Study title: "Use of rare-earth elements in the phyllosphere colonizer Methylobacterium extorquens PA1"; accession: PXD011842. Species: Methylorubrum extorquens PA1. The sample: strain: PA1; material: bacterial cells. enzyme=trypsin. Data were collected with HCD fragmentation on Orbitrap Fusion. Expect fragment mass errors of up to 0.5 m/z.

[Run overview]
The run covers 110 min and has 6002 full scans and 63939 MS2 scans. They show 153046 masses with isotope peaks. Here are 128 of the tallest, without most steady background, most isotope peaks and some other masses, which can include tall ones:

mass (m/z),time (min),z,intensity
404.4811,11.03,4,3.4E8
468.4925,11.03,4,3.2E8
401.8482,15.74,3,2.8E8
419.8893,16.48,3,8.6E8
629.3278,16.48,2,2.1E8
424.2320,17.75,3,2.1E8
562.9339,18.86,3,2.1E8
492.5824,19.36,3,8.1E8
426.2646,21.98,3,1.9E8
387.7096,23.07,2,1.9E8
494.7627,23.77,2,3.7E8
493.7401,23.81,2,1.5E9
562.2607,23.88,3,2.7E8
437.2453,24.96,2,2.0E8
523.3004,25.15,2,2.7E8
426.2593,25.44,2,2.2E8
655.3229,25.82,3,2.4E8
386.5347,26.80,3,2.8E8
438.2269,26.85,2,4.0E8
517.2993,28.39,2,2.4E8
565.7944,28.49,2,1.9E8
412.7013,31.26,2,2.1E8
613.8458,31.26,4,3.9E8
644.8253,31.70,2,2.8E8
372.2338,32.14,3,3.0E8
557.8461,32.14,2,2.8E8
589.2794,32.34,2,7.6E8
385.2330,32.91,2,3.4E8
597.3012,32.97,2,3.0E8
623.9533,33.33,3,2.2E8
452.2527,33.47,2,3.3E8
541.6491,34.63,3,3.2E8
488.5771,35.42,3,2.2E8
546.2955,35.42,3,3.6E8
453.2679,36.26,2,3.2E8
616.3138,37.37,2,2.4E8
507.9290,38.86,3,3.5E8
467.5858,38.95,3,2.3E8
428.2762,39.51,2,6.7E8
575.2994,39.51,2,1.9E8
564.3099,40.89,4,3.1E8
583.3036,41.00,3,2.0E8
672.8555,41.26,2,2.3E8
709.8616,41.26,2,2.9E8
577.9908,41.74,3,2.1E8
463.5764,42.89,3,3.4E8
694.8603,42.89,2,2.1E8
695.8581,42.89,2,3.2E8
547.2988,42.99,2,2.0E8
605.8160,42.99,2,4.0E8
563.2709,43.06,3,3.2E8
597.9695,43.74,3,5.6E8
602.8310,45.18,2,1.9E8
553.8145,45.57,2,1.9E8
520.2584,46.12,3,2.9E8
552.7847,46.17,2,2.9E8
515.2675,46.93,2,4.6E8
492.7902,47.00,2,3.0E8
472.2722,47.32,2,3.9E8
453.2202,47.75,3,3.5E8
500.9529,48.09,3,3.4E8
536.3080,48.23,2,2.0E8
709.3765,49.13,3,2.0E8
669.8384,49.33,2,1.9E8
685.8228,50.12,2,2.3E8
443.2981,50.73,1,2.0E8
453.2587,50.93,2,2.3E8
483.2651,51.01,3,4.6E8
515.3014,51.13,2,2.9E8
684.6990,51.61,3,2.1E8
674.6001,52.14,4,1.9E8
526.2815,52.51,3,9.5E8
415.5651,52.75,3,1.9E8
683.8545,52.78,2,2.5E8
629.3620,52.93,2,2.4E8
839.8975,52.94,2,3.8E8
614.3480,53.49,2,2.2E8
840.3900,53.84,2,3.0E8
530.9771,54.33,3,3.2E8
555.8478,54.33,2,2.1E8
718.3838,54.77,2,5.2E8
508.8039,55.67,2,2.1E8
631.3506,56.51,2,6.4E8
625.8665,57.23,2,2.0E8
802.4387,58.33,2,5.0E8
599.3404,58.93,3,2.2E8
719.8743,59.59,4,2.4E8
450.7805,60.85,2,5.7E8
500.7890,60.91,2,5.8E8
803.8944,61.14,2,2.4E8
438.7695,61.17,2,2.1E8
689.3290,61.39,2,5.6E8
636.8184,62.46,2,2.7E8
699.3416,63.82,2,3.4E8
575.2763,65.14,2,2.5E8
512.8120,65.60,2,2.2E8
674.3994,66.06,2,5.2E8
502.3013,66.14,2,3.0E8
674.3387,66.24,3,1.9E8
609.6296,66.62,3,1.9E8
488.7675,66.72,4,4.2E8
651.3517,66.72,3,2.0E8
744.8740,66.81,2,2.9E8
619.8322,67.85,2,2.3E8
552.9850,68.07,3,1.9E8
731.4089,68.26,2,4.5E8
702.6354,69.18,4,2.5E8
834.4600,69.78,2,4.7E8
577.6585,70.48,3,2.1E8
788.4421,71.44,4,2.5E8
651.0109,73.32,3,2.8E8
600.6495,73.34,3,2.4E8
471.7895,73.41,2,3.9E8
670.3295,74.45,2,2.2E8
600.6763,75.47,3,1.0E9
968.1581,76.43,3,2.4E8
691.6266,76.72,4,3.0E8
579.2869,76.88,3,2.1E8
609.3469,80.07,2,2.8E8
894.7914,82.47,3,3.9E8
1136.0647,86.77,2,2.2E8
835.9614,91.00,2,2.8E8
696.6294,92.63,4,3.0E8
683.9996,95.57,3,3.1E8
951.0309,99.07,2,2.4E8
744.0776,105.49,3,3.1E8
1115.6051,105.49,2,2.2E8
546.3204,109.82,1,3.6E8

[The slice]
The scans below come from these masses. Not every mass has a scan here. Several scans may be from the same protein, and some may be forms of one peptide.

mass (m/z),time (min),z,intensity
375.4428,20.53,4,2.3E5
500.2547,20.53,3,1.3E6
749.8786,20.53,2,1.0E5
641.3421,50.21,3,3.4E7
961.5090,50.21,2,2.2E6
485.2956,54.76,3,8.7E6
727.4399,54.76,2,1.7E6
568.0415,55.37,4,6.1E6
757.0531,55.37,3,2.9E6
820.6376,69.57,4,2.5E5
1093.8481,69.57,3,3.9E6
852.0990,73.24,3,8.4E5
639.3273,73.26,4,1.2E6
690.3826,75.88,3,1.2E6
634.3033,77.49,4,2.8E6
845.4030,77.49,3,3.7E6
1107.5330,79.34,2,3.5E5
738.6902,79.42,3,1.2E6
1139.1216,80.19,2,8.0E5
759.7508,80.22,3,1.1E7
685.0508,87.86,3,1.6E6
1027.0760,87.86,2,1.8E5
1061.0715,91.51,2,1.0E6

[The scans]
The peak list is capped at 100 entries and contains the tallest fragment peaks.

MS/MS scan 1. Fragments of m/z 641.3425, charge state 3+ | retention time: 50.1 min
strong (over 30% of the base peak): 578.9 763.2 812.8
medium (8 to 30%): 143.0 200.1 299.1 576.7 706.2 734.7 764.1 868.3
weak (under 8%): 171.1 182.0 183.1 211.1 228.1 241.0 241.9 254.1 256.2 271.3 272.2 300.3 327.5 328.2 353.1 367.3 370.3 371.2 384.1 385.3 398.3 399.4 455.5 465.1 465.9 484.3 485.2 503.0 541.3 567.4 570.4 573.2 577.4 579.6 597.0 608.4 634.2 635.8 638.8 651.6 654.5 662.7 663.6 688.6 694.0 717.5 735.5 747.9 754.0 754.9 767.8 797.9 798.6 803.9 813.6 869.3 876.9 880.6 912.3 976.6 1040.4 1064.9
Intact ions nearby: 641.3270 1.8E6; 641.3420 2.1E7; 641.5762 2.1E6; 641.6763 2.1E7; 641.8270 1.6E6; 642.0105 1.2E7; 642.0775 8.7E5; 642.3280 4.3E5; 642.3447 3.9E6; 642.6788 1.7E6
Ions assigned:
y5: 654.5
y10++: 576.7
y11++ +D: 634.2
y13++ +SG: 706.2
y14++ +G: 734.7
y15++ +G: 763.2
y16++ +V: 812.8
b2 +VA: 171.1
b3 +Q: 299.1
b4 +V: 398.3
b4++: 200.1
y17-NH3++: 868.3
a2: 143.0
a3: 271.3
Matches: {"VAQVGGSGDALAELPERPR": "99%"}

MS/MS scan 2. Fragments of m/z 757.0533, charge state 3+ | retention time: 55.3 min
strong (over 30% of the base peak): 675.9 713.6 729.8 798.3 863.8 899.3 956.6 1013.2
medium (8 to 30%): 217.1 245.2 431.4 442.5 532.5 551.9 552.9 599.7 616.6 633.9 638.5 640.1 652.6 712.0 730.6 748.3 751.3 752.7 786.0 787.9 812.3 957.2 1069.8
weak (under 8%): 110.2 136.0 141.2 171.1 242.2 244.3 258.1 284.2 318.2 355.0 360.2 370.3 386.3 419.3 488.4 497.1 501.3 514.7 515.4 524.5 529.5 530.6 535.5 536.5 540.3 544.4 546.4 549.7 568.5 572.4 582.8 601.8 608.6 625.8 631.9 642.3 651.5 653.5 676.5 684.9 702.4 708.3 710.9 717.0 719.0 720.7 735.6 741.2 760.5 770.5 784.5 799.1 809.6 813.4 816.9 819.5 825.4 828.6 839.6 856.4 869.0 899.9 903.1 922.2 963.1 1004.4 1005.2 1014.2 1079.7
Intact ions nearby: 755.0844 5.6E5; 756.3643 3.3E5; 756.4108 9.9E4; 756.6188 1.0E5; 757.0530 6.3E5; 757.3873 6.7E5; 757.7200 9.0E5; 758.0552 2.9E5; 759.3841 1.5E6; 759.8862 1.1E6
Ions assigned:
y5: 546.4
y10++: 551.9
y11++ +E: 616.6
y13++ +PE: 729.8
y14++ +H: 798.3
y14+++: 532.5
y15++ +M: 863.8
y16++ +A: 899.3
y16+++: 599.7
y17++ +D: 956.6
y18++ +I: 1013.2
y18+++: 675.9
y19++ +L: 1069.8
b2 +ML: 245.2
b5 +IDA: 544.4
b7 +MH: 812.3
a2: 217.1
parent-H2O+++: 751.3
b7 isotope: 813.4
Matches: {"MLIDAMHPEETRVVTVQGSR": "99%"}

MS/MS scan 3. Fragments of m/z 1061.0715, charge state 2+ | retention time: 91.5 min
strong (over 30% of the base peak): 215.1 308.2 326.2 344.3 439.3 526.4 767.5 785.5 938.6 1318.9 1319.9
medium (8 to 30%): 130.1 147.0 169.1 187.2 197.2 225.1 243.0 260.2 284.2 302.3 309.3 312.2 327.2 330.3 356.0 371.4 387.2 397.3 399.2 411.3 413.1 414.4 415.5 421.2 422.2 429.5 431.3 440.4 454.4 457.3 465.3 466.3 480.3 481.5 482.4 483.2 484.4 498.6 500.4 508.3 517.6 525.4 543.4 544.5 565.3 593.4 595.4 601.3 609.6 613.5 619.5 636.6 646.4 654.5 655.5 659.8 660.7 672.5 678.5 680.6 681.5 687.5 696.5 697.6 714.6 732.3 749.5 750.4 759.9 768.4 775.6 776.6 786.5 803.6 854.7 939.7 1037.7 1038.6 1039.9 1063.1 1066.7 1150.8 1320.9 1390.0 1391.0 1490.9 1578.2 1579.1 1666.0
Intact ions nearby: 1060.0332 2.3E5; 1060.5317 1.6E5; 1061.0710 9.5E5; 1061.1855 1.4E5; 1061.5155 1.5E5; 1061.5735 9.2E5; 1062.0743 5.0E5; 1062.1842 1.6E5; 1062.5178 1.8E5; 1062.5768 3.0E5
Ions assigned:
y2 +IK: 260.2
y5 +GSL: 517.6
y6 +E: 646.4
y8 +YE: 938.6
y9 +V: 1037.7
y10 +L: 1150.8
y12 +PA: 1318.9
y13 +A: 1390.0
y14 +T: 1490.9
b3 +ELT: 344.3
b4 +L: 457.3
b8: 803.6
y5-NH3: 500.4
b3-H2O: 326.2
b4-H2O: 439.3
b5-H2O: 526.4
b6-H2O: 613.5
b7-H2O: 714.6
b8-H2O: 785.5
b11-H2O: 1066.7
a2: 215.1
a4: 429.5
y7 or a8: 775.6
b4-H2O isotope: 440.4
b8-H2O isotope: 786.5
y8 isotope: 939.7
y9 isotope: 1038.6
y12 isotope: 1319.9
Matches: {"ELTLSSTAPALVYEEGSLIK": "99%"}

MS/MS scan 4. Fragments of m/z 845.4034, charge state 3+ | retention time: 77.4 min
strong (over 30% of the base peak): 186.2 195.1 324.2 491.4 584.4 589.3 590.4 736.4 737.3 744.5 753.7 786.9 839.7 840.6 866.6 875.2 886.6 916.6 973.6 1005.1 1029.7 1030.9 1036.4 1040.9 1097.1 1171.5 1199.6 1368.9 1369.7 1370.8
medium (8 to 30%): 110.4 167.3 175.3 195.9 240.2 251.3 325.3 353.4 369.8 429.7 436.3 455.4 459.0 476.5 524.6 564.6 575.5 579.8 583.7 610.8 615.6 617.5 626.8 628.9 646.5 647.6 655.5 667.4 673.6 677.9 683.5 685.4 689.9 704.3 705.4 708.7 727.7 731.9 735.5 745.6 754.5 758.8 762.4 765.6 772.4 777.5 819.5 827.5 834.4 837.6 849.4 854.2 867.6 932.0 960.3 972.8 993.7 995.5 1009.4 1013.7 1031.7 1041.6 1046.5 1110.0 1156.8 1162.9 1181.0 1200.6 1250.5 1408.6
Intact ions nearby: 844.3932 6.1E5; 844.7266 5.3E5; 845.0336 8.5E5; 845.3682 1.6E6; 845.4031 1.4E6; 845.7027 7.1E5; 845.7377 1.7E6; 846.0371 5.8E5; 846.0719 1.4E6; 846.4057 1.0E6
Ions assigned:
y1 +R: 175.3
y5: 589.3
y8 +YQI: 993.7
y9 +Y: 1156.8
y11 +PD: 1368.9
y12++ +H: 753.7
y16++: 1005.1
y17++ +A: 1040.9
y18++ +L: 1097.1
y18+++: 731.9
b2 +HG: 195.1
b4 +FL: 455.4
b6 +AF: 673.6
b8 +NE: 916.6
b8++: 459.0
b9 +I: 1029.7
b12++ +HPD: 689.9
b16++: 973.6
b20++: 1181.0
b3-H2O: 324.2
b6-H2O: 655.5
a2: 167.3
b10++ or y14+++: 583.7
parent-H2O+++: 839.7
Matches: {"HGFLAFNEIHPDYYQIPMADR": "99%"}

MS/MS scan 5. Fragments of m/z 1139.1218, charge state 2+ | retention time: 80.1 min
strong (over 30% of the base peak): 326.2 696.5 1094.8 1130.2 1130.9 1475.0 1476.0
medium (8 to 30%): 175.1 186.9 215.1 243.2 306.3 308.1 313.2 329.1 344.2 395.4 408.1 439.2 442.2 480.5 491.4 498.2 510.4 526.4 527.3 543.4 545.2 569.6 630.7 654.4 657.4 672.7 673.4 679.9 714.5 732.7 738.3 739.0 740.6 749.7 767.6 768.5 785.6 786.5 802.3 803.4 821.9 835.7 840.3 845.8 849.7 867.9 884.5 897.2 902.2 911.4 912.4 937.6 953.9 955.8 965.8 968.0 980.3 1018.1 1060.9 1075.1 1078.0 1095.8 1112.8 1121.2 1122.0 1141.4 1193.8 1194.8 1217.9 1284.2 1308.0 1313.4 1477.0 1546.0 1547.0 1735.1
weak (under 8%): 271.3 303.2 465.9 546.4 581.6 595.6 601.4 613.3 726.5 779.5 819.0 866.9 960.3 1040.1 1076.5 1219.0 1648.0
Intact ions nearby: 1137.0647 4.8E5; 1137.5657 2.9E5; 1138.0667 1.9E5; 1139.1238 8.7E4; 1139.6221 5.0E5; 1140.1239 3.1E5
Against scan 3, this peptide measures about 156.10 Da heavier. Shared peaks include that scan's b3. Moved by the same mass: that scan's y5 to 673.4 (y6 here), y8 to 1094.8 (y9 here), y9 to 1193.8 (y10 here), y12 to 1475.0 (y13 here), y13 to 1546.0 (y14 here).
Ions assigned:
y1 +R: 175.1
y2 +K: 303.2
y6: 673.4
y9 +YEE: 1094.8
y10 +V: 1193.8
y13 +PAL: 1475.0
y13++: 738.3
y14 +A: 1546.0
y18++: 968.0
b2 +EL: 243.2
b3 +T: 344.2
b7: 732.7
b14: 1476.0
b3-H2O: 326.2
b5-H2O: 526.4
b6-H2O: 613.3
b7-H2O: 714.5
b8-H2O or y7-NH3: 785.6
parent-H2O++: 1130.2
y9 isotope: 1095.8
y10 isotope: 1194.8
b14 isotope: 1477.0
Matches: {"ELTLSSTAPALVYEEGSLIKR": "99%"}

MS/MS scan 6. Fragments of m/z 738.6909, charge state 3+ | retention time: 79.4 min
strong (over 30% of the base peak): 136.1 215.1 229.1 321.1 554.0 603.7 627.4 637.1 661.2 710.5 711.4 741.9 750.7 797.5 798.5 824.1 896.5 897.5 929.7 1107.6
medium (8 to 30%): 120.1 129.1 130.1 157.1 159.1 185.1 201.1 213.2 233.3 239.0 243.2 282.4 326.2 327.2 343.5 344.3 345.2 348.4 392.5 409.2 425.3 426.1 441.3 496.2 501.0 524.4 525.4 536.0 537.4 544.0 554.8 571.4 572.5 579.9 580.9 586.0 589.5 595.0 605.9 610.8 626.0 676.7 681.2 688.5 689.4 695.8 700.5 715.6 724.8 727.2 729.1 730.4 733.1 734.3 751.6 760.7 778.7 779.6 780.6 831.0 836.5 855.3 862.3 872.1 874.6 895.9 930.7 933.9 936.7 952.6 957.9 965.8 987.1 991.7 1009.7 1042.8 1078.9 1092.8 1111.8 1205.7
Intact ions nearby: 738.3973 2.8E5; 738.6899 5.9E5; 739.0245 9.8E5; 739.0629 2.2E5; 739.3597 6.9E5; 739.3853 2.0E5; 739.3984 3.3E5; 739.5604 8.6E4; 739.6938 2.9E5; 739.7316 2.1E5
Ions assigned:
y3 +AYR: 409.2
y4 +D: 524.4
y6 +GE: 710.5
y7 +S: 797.5
y8 +V: 896.5
y9 +L: 1009.7
y15++: 855.3
b2 +DL: 229.1
b9++: 554.0
b10 +V: 1205.7
b10++: 603.7
imm Y: 136.1
y7 isotope: 798.5
Matches: {"DLYNKDLDEVLVSGEDAYR": "99%"}

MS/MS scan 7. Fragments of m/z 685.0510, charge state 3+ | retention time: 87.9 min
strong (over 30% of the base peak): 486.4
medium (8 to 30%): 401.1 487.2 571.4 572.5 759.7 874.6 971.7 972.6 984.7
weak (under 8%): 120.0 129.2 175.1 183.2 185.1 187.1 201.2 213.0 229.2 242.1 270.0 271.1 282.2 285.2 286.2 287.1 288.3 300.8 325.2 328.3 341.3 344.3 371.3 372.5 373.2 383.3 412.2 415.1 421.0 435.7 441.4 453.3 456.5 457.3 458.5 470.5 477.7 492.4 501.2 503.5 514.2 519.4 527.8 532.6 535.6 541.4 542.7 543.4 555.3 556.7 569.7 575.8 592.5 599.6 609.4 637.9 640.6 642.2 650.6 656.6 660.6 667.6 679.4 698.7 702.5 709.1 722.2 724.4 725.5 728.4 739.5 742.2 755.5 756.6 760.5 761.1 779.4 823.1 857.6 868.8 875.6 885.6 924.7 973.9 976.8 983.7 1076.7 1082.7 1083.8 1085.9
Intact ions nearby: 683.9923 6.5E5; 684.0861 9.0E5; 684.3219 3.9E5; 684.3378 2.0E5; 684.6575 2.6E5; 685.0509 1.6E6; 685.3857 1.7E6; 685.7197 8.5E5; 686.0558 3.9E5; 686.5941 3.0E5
Ions assigned:
y1 +R: 175.1
y2 +L: 288.3
y3 +I: 401.1
y5 +GI: 571.4
y6 +M: 702.5
y7 +G: 759.7
y8 +D: 874.6
y9 +P: 971.7
y9++: 486.4
b3 +LKE: 371.3
b4 +V: 470.5
b6 +VA: 640.6
b7 +D: 755.5
b9 +LD: 983.7
b10 +V: 1082.7
y5 isotope: 572.5
b7 isotope: 756.6
y7 isotope: 760.5
y8 isotope: 875.6
y9 isotope: 972.6
b10 isotope: 1083.8
Matches: {"LKEVVADLDVPDGMGIILR": "99%"}

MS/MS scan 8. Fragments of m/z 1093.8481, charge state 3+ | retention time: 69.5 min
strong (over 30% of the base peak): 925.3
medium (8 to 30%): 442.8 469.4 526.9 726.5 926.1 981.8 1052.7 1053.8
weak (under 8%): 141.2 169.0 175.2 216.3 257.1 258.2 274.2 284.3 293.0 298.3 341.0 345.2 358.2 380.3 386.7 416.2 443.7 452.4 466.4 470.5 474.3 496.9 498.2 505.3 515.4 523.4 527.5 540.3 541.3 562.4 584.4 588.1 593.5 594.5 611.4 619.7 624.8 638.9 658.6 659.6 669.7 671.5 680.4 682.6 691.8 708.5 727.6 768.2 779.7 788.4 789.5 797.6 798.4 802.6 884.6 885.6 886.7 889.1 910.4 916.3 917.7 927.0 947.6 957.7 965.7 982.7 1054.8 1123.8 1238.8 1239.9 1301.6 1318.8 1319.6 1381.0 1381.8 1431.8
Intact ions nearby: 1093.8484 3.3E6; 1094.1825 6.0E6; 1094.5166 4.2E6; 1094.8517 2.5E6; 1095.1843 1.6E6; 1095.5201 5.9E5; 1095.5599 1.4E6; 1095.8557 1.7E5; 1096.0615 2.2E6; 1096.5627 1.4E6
Ions assigned:
y1 +R: 175.2
y2 +V: 274.2
y4 +EA: 474.3
y6 +AI: 658.6
y8 +PE: 884.6
y8++: 442.8
y10++ +PA: 526.9
y11 +A: 1123.8
y11++: 562.4
y12 +D: 1238.8
y19++: 925.3
y20++ +I: 981.8
b4: 416.2
b5 +V: 515.4
b15: 1431.8
y9-H2O++: 469.4
y19-H2O++: 916.3
y10 or y22++: 1052.7
y8 isotope: 885.6
y12 isotope: 1239.9
Matches: {"SQEAVSDAGSEDAAIPGEGQAADAPAPEAIEAVR": "90%"}

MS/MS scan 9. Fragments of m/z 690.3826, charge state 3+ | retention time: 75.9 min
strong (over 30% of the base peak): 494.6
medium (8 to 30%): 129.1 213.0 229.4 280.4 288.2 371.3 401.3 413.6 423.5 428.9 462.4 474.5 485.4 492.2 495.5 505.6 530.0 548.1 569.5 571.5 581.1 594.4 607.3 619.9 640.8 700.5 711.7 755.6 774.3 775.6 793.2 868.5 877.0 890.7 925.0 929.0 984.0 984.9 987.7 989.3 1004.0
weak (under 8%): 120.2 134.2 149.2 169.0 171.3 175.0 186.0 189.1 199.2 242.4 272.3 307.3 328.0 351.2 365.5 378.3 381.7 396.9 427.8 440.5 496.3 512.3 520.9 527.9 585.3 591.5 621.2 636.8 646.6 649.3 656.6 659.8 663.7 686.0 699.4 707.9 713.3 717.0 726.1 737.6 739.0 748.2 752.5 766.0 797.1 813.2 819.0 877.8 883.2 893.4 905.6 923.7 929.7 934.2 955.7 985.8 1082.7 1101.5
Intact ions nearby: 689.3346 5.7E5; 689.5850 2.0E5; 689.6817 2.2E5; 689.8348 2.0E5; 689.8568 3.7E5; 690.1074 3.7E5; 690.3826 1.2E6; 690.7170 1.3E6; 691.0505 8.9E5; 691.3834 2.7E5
Compared with scan 7, this peptide measures about 15.99 Da heavier. Recurring here: that scan's b3, b7, b10, y2, y3 and y5. Moved by the same mass, divided by the ion's charge: that scan's y7 to 775.6, y8 to 890.7, y9 to 987.7, y9++ to 494.6.
Ions assigned:
y2 +LR: 288.2
y3 +I: 401.3
y5 +GI: 571.5
y7 +GM[Oxidation]: 775.6
y8 +D: 890.7
y9 +P: 987.7
y9++: 494.6
b2 +LK: 242.4
b3 +E: 371.3
b5 +VV: 569.5
b7 +AD: 755.6
b8 +L: 868.5
b10 +DV: 1082.7
y6-H2O: 700.5
Matches: {"LKEVVADLDVPDGM[Oxidation]GIILR": "99%"}

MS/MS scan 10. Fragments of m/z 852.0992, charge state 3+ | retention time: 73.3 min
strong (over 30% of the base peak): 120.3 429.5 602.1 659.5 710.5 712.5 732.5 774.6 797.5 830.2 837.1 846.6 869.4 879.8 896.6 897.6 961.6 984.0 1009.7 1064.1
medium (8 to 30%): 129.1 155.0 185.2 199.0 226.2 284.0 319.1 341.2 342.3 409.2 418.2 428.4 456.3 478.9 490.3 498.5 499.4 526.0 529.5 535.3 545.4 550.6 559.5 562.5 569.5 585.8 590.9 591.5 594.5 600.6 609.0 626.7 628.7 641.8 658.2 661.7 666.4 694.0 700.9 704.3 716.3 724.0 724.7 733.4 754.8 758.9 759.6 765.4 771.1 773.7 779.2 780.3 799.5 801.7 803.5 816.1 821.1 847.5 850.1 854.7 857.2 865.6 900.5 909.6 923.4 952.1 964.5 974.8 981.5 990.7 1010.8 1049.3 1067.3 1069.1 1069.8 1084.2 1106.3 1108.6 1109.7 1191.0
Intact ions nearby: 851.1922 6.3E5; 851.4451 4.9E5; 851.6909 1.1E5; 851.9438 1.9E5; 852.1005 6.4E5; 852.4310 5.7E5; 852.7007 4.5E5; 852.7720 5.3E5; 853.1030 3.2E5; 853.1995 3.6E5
Against scan 6, this peptide measures about 340.22 Da heavier. Recurring here: scan 6's y6, y7, y8 and y9. Shifted by that mass, divided by the ion's charge: that scan's b2 to 569.5 (b5 here), b9++ to 724.0 (b12++ here), b10++ to 773.7 (b13++ here).
Ions assigned:
y6: 710.5
y7 +S: 797.5
y8 +V: 896.6
y9 +L: 1009.7
y10 +V: 1108.6
b2 +AI: 185.2
b5 +RDL: 569.5
b6 +Y: 732.5
b7 +N: 846.6
b10++ +KDL: 602.1
b11++ +D: 659.5
b12++ +E: 724.0
b13++ +V: 773.7
b14++ +L: 830.2
b15++ +V: 879.8
b16++ +S: 923.4
a4: 428.4
b6 isotope: 733.4
b7 isotope: 847.5
y9 isotope: 1010.8
Matches: {"AIRDLYNKDLDEVLVSGEDAYR": "99%"}

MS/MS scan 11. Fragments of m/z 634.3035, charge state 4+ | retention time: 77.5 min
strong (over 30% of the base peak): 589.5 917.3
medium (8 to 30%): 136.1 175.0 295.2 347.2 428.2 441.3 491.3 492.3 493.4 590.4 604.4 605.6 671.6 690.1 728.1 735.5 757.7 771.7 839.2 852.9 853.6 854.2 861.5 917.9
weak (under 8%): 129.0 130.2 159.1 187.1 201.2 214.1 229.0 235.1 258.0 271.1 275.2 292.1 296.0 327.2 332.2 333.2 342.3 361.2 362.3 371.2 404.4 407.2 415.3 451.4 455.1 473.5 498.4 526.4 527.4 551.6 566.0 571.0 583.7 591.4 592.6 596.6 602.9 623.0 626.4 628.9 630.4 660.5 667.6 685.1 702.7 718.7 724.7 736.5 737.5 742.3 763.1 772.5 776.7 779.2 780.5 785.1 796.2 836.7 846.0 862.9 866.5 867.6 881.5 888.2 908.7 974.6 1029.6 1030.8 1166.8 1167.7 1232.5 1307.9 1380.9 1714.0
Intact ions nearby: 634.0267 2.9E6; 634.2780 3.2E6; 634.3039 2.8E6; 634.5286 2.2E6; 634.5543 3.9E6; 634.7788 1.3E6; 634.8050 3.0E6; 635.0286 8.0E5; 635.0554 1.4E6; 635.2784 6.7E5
Same neutral mass as scan 4, at another charge and at about the same time. The peaks in common include scan 4's b9, b12++, y1 and y5.
Ions assigned:
y1 +R: 175.0
y3 +AD: 361.2
y4 +M: 492.3
y5 +P: 589.5
y5++: 295.2
y11++: 685.1
b3 +HGF: 342.3
b5 +LA: 526.4
b9: 1029.6
b10 +H: 1166.8
b12++ +PD: 690.1
b13++ +Y: 771.7
b14++ +Y: 852.9
b15++ +Q: 917.3
imm Y: 136.1
y4 isotope: 493.4
y5 isotope: 590.4
b9 isotope: 1030.8
Matches: {"HGFLAFNEIHPDYYQIPMADR": "99%"}

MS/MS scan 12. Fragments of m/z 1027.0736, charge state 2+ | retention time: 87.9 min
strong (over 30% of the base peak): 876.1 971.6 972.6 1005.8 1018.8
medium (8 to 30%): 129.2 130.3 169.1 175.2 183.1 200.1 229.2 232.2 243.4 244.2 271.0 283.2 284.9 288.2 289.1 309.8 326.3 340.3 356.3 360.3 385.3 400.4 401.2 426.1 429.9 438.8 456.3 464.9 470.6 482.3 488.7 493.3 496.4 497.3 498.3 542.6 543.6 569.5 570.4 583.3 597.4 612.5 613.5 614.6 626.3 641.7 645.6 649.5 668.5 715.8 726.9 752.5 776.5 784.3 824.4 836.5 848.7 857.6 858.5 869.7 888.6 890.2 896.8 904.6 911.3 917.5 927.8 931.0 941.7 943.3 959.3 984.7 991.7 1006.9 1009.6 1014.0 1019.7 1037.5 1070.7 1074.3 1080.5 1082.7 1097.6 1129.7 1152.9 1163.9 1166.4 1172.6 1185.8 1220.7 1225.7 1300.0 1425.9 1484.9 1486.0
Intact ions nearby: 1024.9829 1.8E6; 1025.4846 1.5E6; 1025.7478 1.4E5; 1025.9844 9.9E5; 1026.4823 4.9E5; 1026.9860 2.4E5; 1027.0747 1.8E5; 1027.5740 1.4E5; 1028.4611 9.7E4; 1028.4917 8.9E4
Same neutral mass as scan 7, in a different charge state and at about the same time. Recurring here: that scan's b10, y1, y2 and y9.
Ions assigned:
y1 +R: 175.2
y2 +L: 288.2
y9: 971.6
y10 +V: 1070.7
y11 +D: 1185.8
y14 +ADL: 1484.9
b5: 569.5
b10: 1082.7
y4-H2O: 496.4
y8-NH3: 857.6
a6: 612.5
y14 isotope: 1486.0
Matches: {"LKEVVADLDVPDGMGIILR": "99%"}

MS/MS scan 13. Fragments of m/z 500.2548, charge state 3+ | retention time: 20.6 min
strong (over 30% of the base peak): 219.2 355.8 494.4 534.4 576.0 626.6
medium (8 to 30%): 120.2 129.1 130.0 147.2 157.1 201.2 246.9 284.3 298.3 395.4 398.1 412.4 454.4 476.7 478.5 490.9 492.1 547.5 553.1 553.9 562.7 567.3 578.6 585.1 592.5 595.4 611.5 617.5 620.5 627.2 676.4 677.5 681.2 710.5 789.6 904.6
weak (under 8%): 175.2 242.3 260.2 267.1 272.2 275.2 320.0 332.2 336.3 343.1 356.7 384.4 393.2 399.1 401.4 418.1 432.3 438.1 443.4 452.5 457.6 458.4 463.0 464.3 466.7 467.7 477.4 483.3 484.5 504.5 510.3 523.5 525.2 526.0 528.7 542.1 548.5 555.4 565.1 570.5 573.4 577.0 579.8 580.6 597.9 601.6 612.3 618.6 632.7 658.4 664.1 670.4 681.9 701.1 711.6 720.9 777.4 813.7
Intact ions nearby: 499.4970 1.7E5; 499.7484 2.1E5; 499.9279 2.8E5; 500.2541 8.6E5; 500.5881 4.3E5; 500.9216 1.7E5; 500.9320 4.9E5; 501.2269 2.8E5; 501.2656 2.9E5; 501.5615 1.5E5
Ions assigned:
y1 +K: 147.2
y2 +L: 260.2
y4 +TA: 432.3
y5 +D: 547.5
y6 +E: 676.4
y7 +I: 789.6
y7++: 395.4
y8 +D: 904.6
b4: 458.4
b5 +H: 595.4
b5++: 298.3
b6 +D: 710.5
b6++: 355.8
b7++ +I: 412.4
b9++ +ED: 534.4
b10++ +T: 585.1
b11++ +A: 620.5
y1-H2O: 129.1
b10-H2O++: 576.0
b11-H2O++: 611.5
a5: 567.3
b8++ or y12+++: 476.7
parent-H2O+++: 494.4
b6 isotope: 711.6
Matches: {"ATREHDIEDTALK": "99%"}

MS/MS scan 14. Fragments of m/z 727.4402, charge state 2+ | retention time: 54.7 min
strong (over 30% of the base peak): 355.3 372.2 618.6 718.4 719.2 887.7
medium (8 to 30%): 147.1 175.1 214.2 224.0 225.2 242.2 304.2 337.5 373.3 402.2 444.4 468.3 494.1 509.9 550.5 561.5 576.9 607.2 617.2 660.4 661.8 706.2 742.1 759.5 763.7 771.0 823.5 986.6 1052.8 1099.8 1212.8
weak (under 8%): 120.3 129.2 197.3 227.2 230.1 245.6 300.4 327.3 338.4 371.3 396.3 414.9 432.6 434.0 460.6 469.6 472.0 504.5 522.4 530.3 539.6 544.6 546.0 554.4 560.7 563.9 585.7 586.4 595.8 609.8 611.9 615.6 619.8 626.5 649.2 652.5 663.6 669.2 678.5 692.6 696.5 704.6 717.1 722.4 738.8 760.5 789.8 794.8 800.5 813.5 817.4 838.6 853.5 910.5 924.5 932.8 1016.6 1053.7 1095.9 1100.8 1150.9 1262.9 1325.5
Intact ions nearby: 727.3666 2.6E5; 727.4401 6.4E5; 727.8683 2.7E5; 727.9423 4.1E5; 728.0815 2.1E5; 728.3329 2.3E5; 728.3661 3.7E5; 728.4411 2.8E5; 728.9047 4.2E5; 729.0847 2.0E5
Ions assigned:
y1 +R: 175.1
y2 +E: 304.2
y4 +KE: 561.5
y5 +V: 660.4
y6 +V: 759.5
y7 +Q: 887.7
y7++: 444.4
y8 +V: 986.6
y8++: 494.1
y9 +L: 1099.8
y10 +I: 1212.8
y10++: 607.2
b2 +QI: 242.2
b3 +I: 355.3
b4 +L: 468.3
b2-H2O: 224.0
b6-NH3: 678.5
b11-NH3: 1262.9
a2: 214.2
a3: 327.3
y9++ or b5-NH3: 550.5
parent-H2O++: 718.4
y6 isotope: 760.5
y9 isotope: 1100.8
Matches: {"QIILVQVVKEER": "99%"}

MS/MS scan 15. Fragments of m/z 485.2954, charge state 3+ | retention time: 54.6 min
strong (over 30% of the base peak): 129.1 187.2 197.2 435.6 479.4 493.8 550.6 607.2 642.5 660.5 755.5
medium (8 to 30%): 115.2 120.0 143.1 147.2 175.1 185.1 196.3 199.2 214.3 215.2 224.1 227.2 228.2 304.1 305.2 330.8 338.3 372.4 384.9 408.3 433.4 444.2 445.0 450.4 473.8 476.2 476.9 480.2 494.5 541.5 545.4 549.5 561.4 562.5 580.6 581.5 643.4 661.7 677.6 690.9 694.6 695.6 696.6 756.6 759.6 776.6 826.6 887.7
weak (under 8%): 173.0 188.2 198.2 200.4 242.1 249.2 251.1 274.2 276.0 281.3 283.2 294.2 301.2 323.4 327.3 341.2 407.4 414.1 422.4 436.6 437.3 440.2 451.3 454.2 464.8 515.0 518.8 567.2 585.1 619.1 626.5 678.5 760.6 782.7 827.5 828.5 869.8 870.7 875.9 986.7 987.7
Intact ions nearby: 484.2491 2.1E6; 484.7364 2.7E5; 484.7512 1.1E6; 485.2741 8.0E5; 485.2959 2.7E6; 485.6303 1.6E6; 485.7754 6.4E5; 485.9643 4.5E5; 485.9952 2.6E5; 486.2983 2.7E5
The same neutral mass as scan 14, in a different charge state and at about the same time. The peaks in common include scan 14's y2, y4, y5, y6, y7, y8, y8++ and y10++.
Ions assigned:
y1 +R: 175.1
y2 +E: 304.1
y3 +E: 433.4
y4 +K: 561.4
y4++: 281.3
y5 +V: 660.5
y5++: 330.8
y6 +V: 759.6
y7 +Q: 887.7
y8 +V: 986.7
y8++: 493.8
y9++ +L: 550.6
y10++ +I: 607.2
b6: 695.6
y5-H2O: 642.5
y7-H2O++: 435.6
b3-NH3: 338.3
b5-H2O: 549.5
b6-H2O: 677.6
b7-H2O: 776.6
a2: 214.3
a3: 327.3
parent-H2O+++: 479.4
y5-H2O isotope: 643.4
y5 isotope: 661.7
b6 isotope: 696.6
y6 isotope: 760.6
Matches: {"QIILVQVVKEER": "99%"}

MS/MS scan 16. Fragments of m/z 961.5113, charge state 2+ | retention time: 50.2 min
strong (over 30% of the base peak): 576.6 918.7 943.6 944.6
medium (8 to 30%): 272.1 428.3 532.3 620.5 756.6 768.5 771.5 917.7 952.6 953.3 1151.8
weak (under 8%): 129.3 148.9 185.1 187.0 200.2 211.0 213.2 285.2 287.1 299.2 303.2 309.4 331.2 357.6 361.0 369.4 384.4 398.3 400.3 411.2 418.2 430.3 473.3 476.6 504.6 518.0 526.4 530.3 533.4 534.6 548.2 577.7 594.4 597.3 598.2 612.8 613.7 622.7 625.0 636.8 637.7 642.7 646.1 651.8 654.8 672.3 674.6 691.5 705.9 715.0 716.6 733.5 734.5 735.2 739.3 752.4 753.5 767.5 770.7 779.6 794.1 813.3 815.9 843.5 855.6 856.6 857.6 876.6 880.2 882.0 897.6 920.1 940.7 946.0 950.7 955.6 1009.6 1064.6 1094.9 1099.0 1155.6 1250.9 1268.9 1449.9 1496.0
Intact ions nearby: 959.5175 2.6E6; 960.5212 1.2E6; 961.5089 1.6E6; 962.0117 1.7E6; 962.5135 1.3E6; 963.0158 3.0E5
Same neutral mass as scan 1, at another charge and at about the same time. Recurring here: that scan's b3, b4, y10++ and y14++.
Ions assigned:
y2 +PR: 272.1
y3 +R: 428.3
y6 +LPE: 767.5
y10: 1151.8
y10++: 576.6
y14++: 734.5
y17++ +QVG: 876.6
b3 +VAQ: 299.2
b4 +V: 398.3
b9: 771.5
b11 +AL: 955.6
b13 +AE: 1155.6
y14-H2O: 1449.9
b12-NH3: 1009.6
parent-H2O++: 952.6
Matches: {"VAQVGGSGDALAELPERPR": "99%"}

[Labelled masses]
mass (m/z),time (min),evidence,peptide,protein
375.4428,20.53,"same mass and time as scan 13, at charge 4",ATREHDIEDTALK,rne
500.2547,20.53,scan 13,ATREHDIEDTALK,rne
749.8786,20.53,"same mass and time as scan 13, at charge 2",ATREHDIEDTALK,rne
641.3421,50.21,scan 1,VAQVGGSGDALAELPERPR,rne
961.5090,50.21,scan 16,VAQVGGSGDALAELPERPR,rne
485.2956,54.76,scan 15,QIILVQVVKEER,rne
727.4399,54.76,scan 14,QIILVQVVKEER,rne
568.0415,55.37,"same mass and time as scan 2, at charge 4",MLIDAMHPEETRVVTVQGSR,rne
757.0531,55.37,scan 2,MLIDAMHPEETRVVTVQGSR,rne
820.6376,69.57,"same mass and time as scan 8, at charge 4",SQEAVSDAGSEDAAIPGEGQAADAPAPEAIEAVR,rne
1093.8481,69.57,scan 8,SQEAVSDAGSEDAAIPGEGQAADAPAPEAIEAVR,rne
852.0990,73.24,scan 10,AIRDLYNKDLDEVLVSGEDAYR,rne
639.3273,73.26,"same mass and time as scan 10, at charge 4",AIRDLYNKDLDEVLVSGEDAYR,rne
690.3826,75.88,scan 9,LKEVVADLDVPDGM[Oxidation]GIILR,rne
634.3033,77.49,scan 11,HGFLAFNEIHPDYYQIPMADR,rne
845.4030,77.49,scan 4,HGFLAFNEIHPDYYQIPMADR,rne
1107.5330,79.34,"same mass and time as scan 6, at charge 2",DLYNKDLDEVLVSGEDAYR,rne
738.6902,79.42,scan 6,DLYNKDLDEVLVSGEDAYR,rne
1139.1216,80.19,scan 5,ELTLSSTAPALVYEEGSLIKR,rne
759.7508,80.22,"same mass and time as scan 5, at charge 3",ELTLSSTAPALVYEEGSLIKR,rne
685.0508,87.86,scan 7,LKEVVADLDVPDGMGIILR,rne
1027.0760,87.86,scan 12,LKEVVADLDVPDGMGIILR,rne
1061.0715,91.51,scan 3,ELTLSSTAPALVYEEGSLIK,rne

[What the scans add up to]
- Scans 1, 2, 3, 4, 5, 6, 7, 8, 9, 10, 11, 12, 13, 14, 15 and 16: 11 peptides of Ribonuclease E (rne, B7KYL2, Methylorubrum extorquens). These scans cover residues 6-25, 67-87, 133-166, 332-350, 366-377, 420-438, 465-507 and 577-589 of its 1046 residues.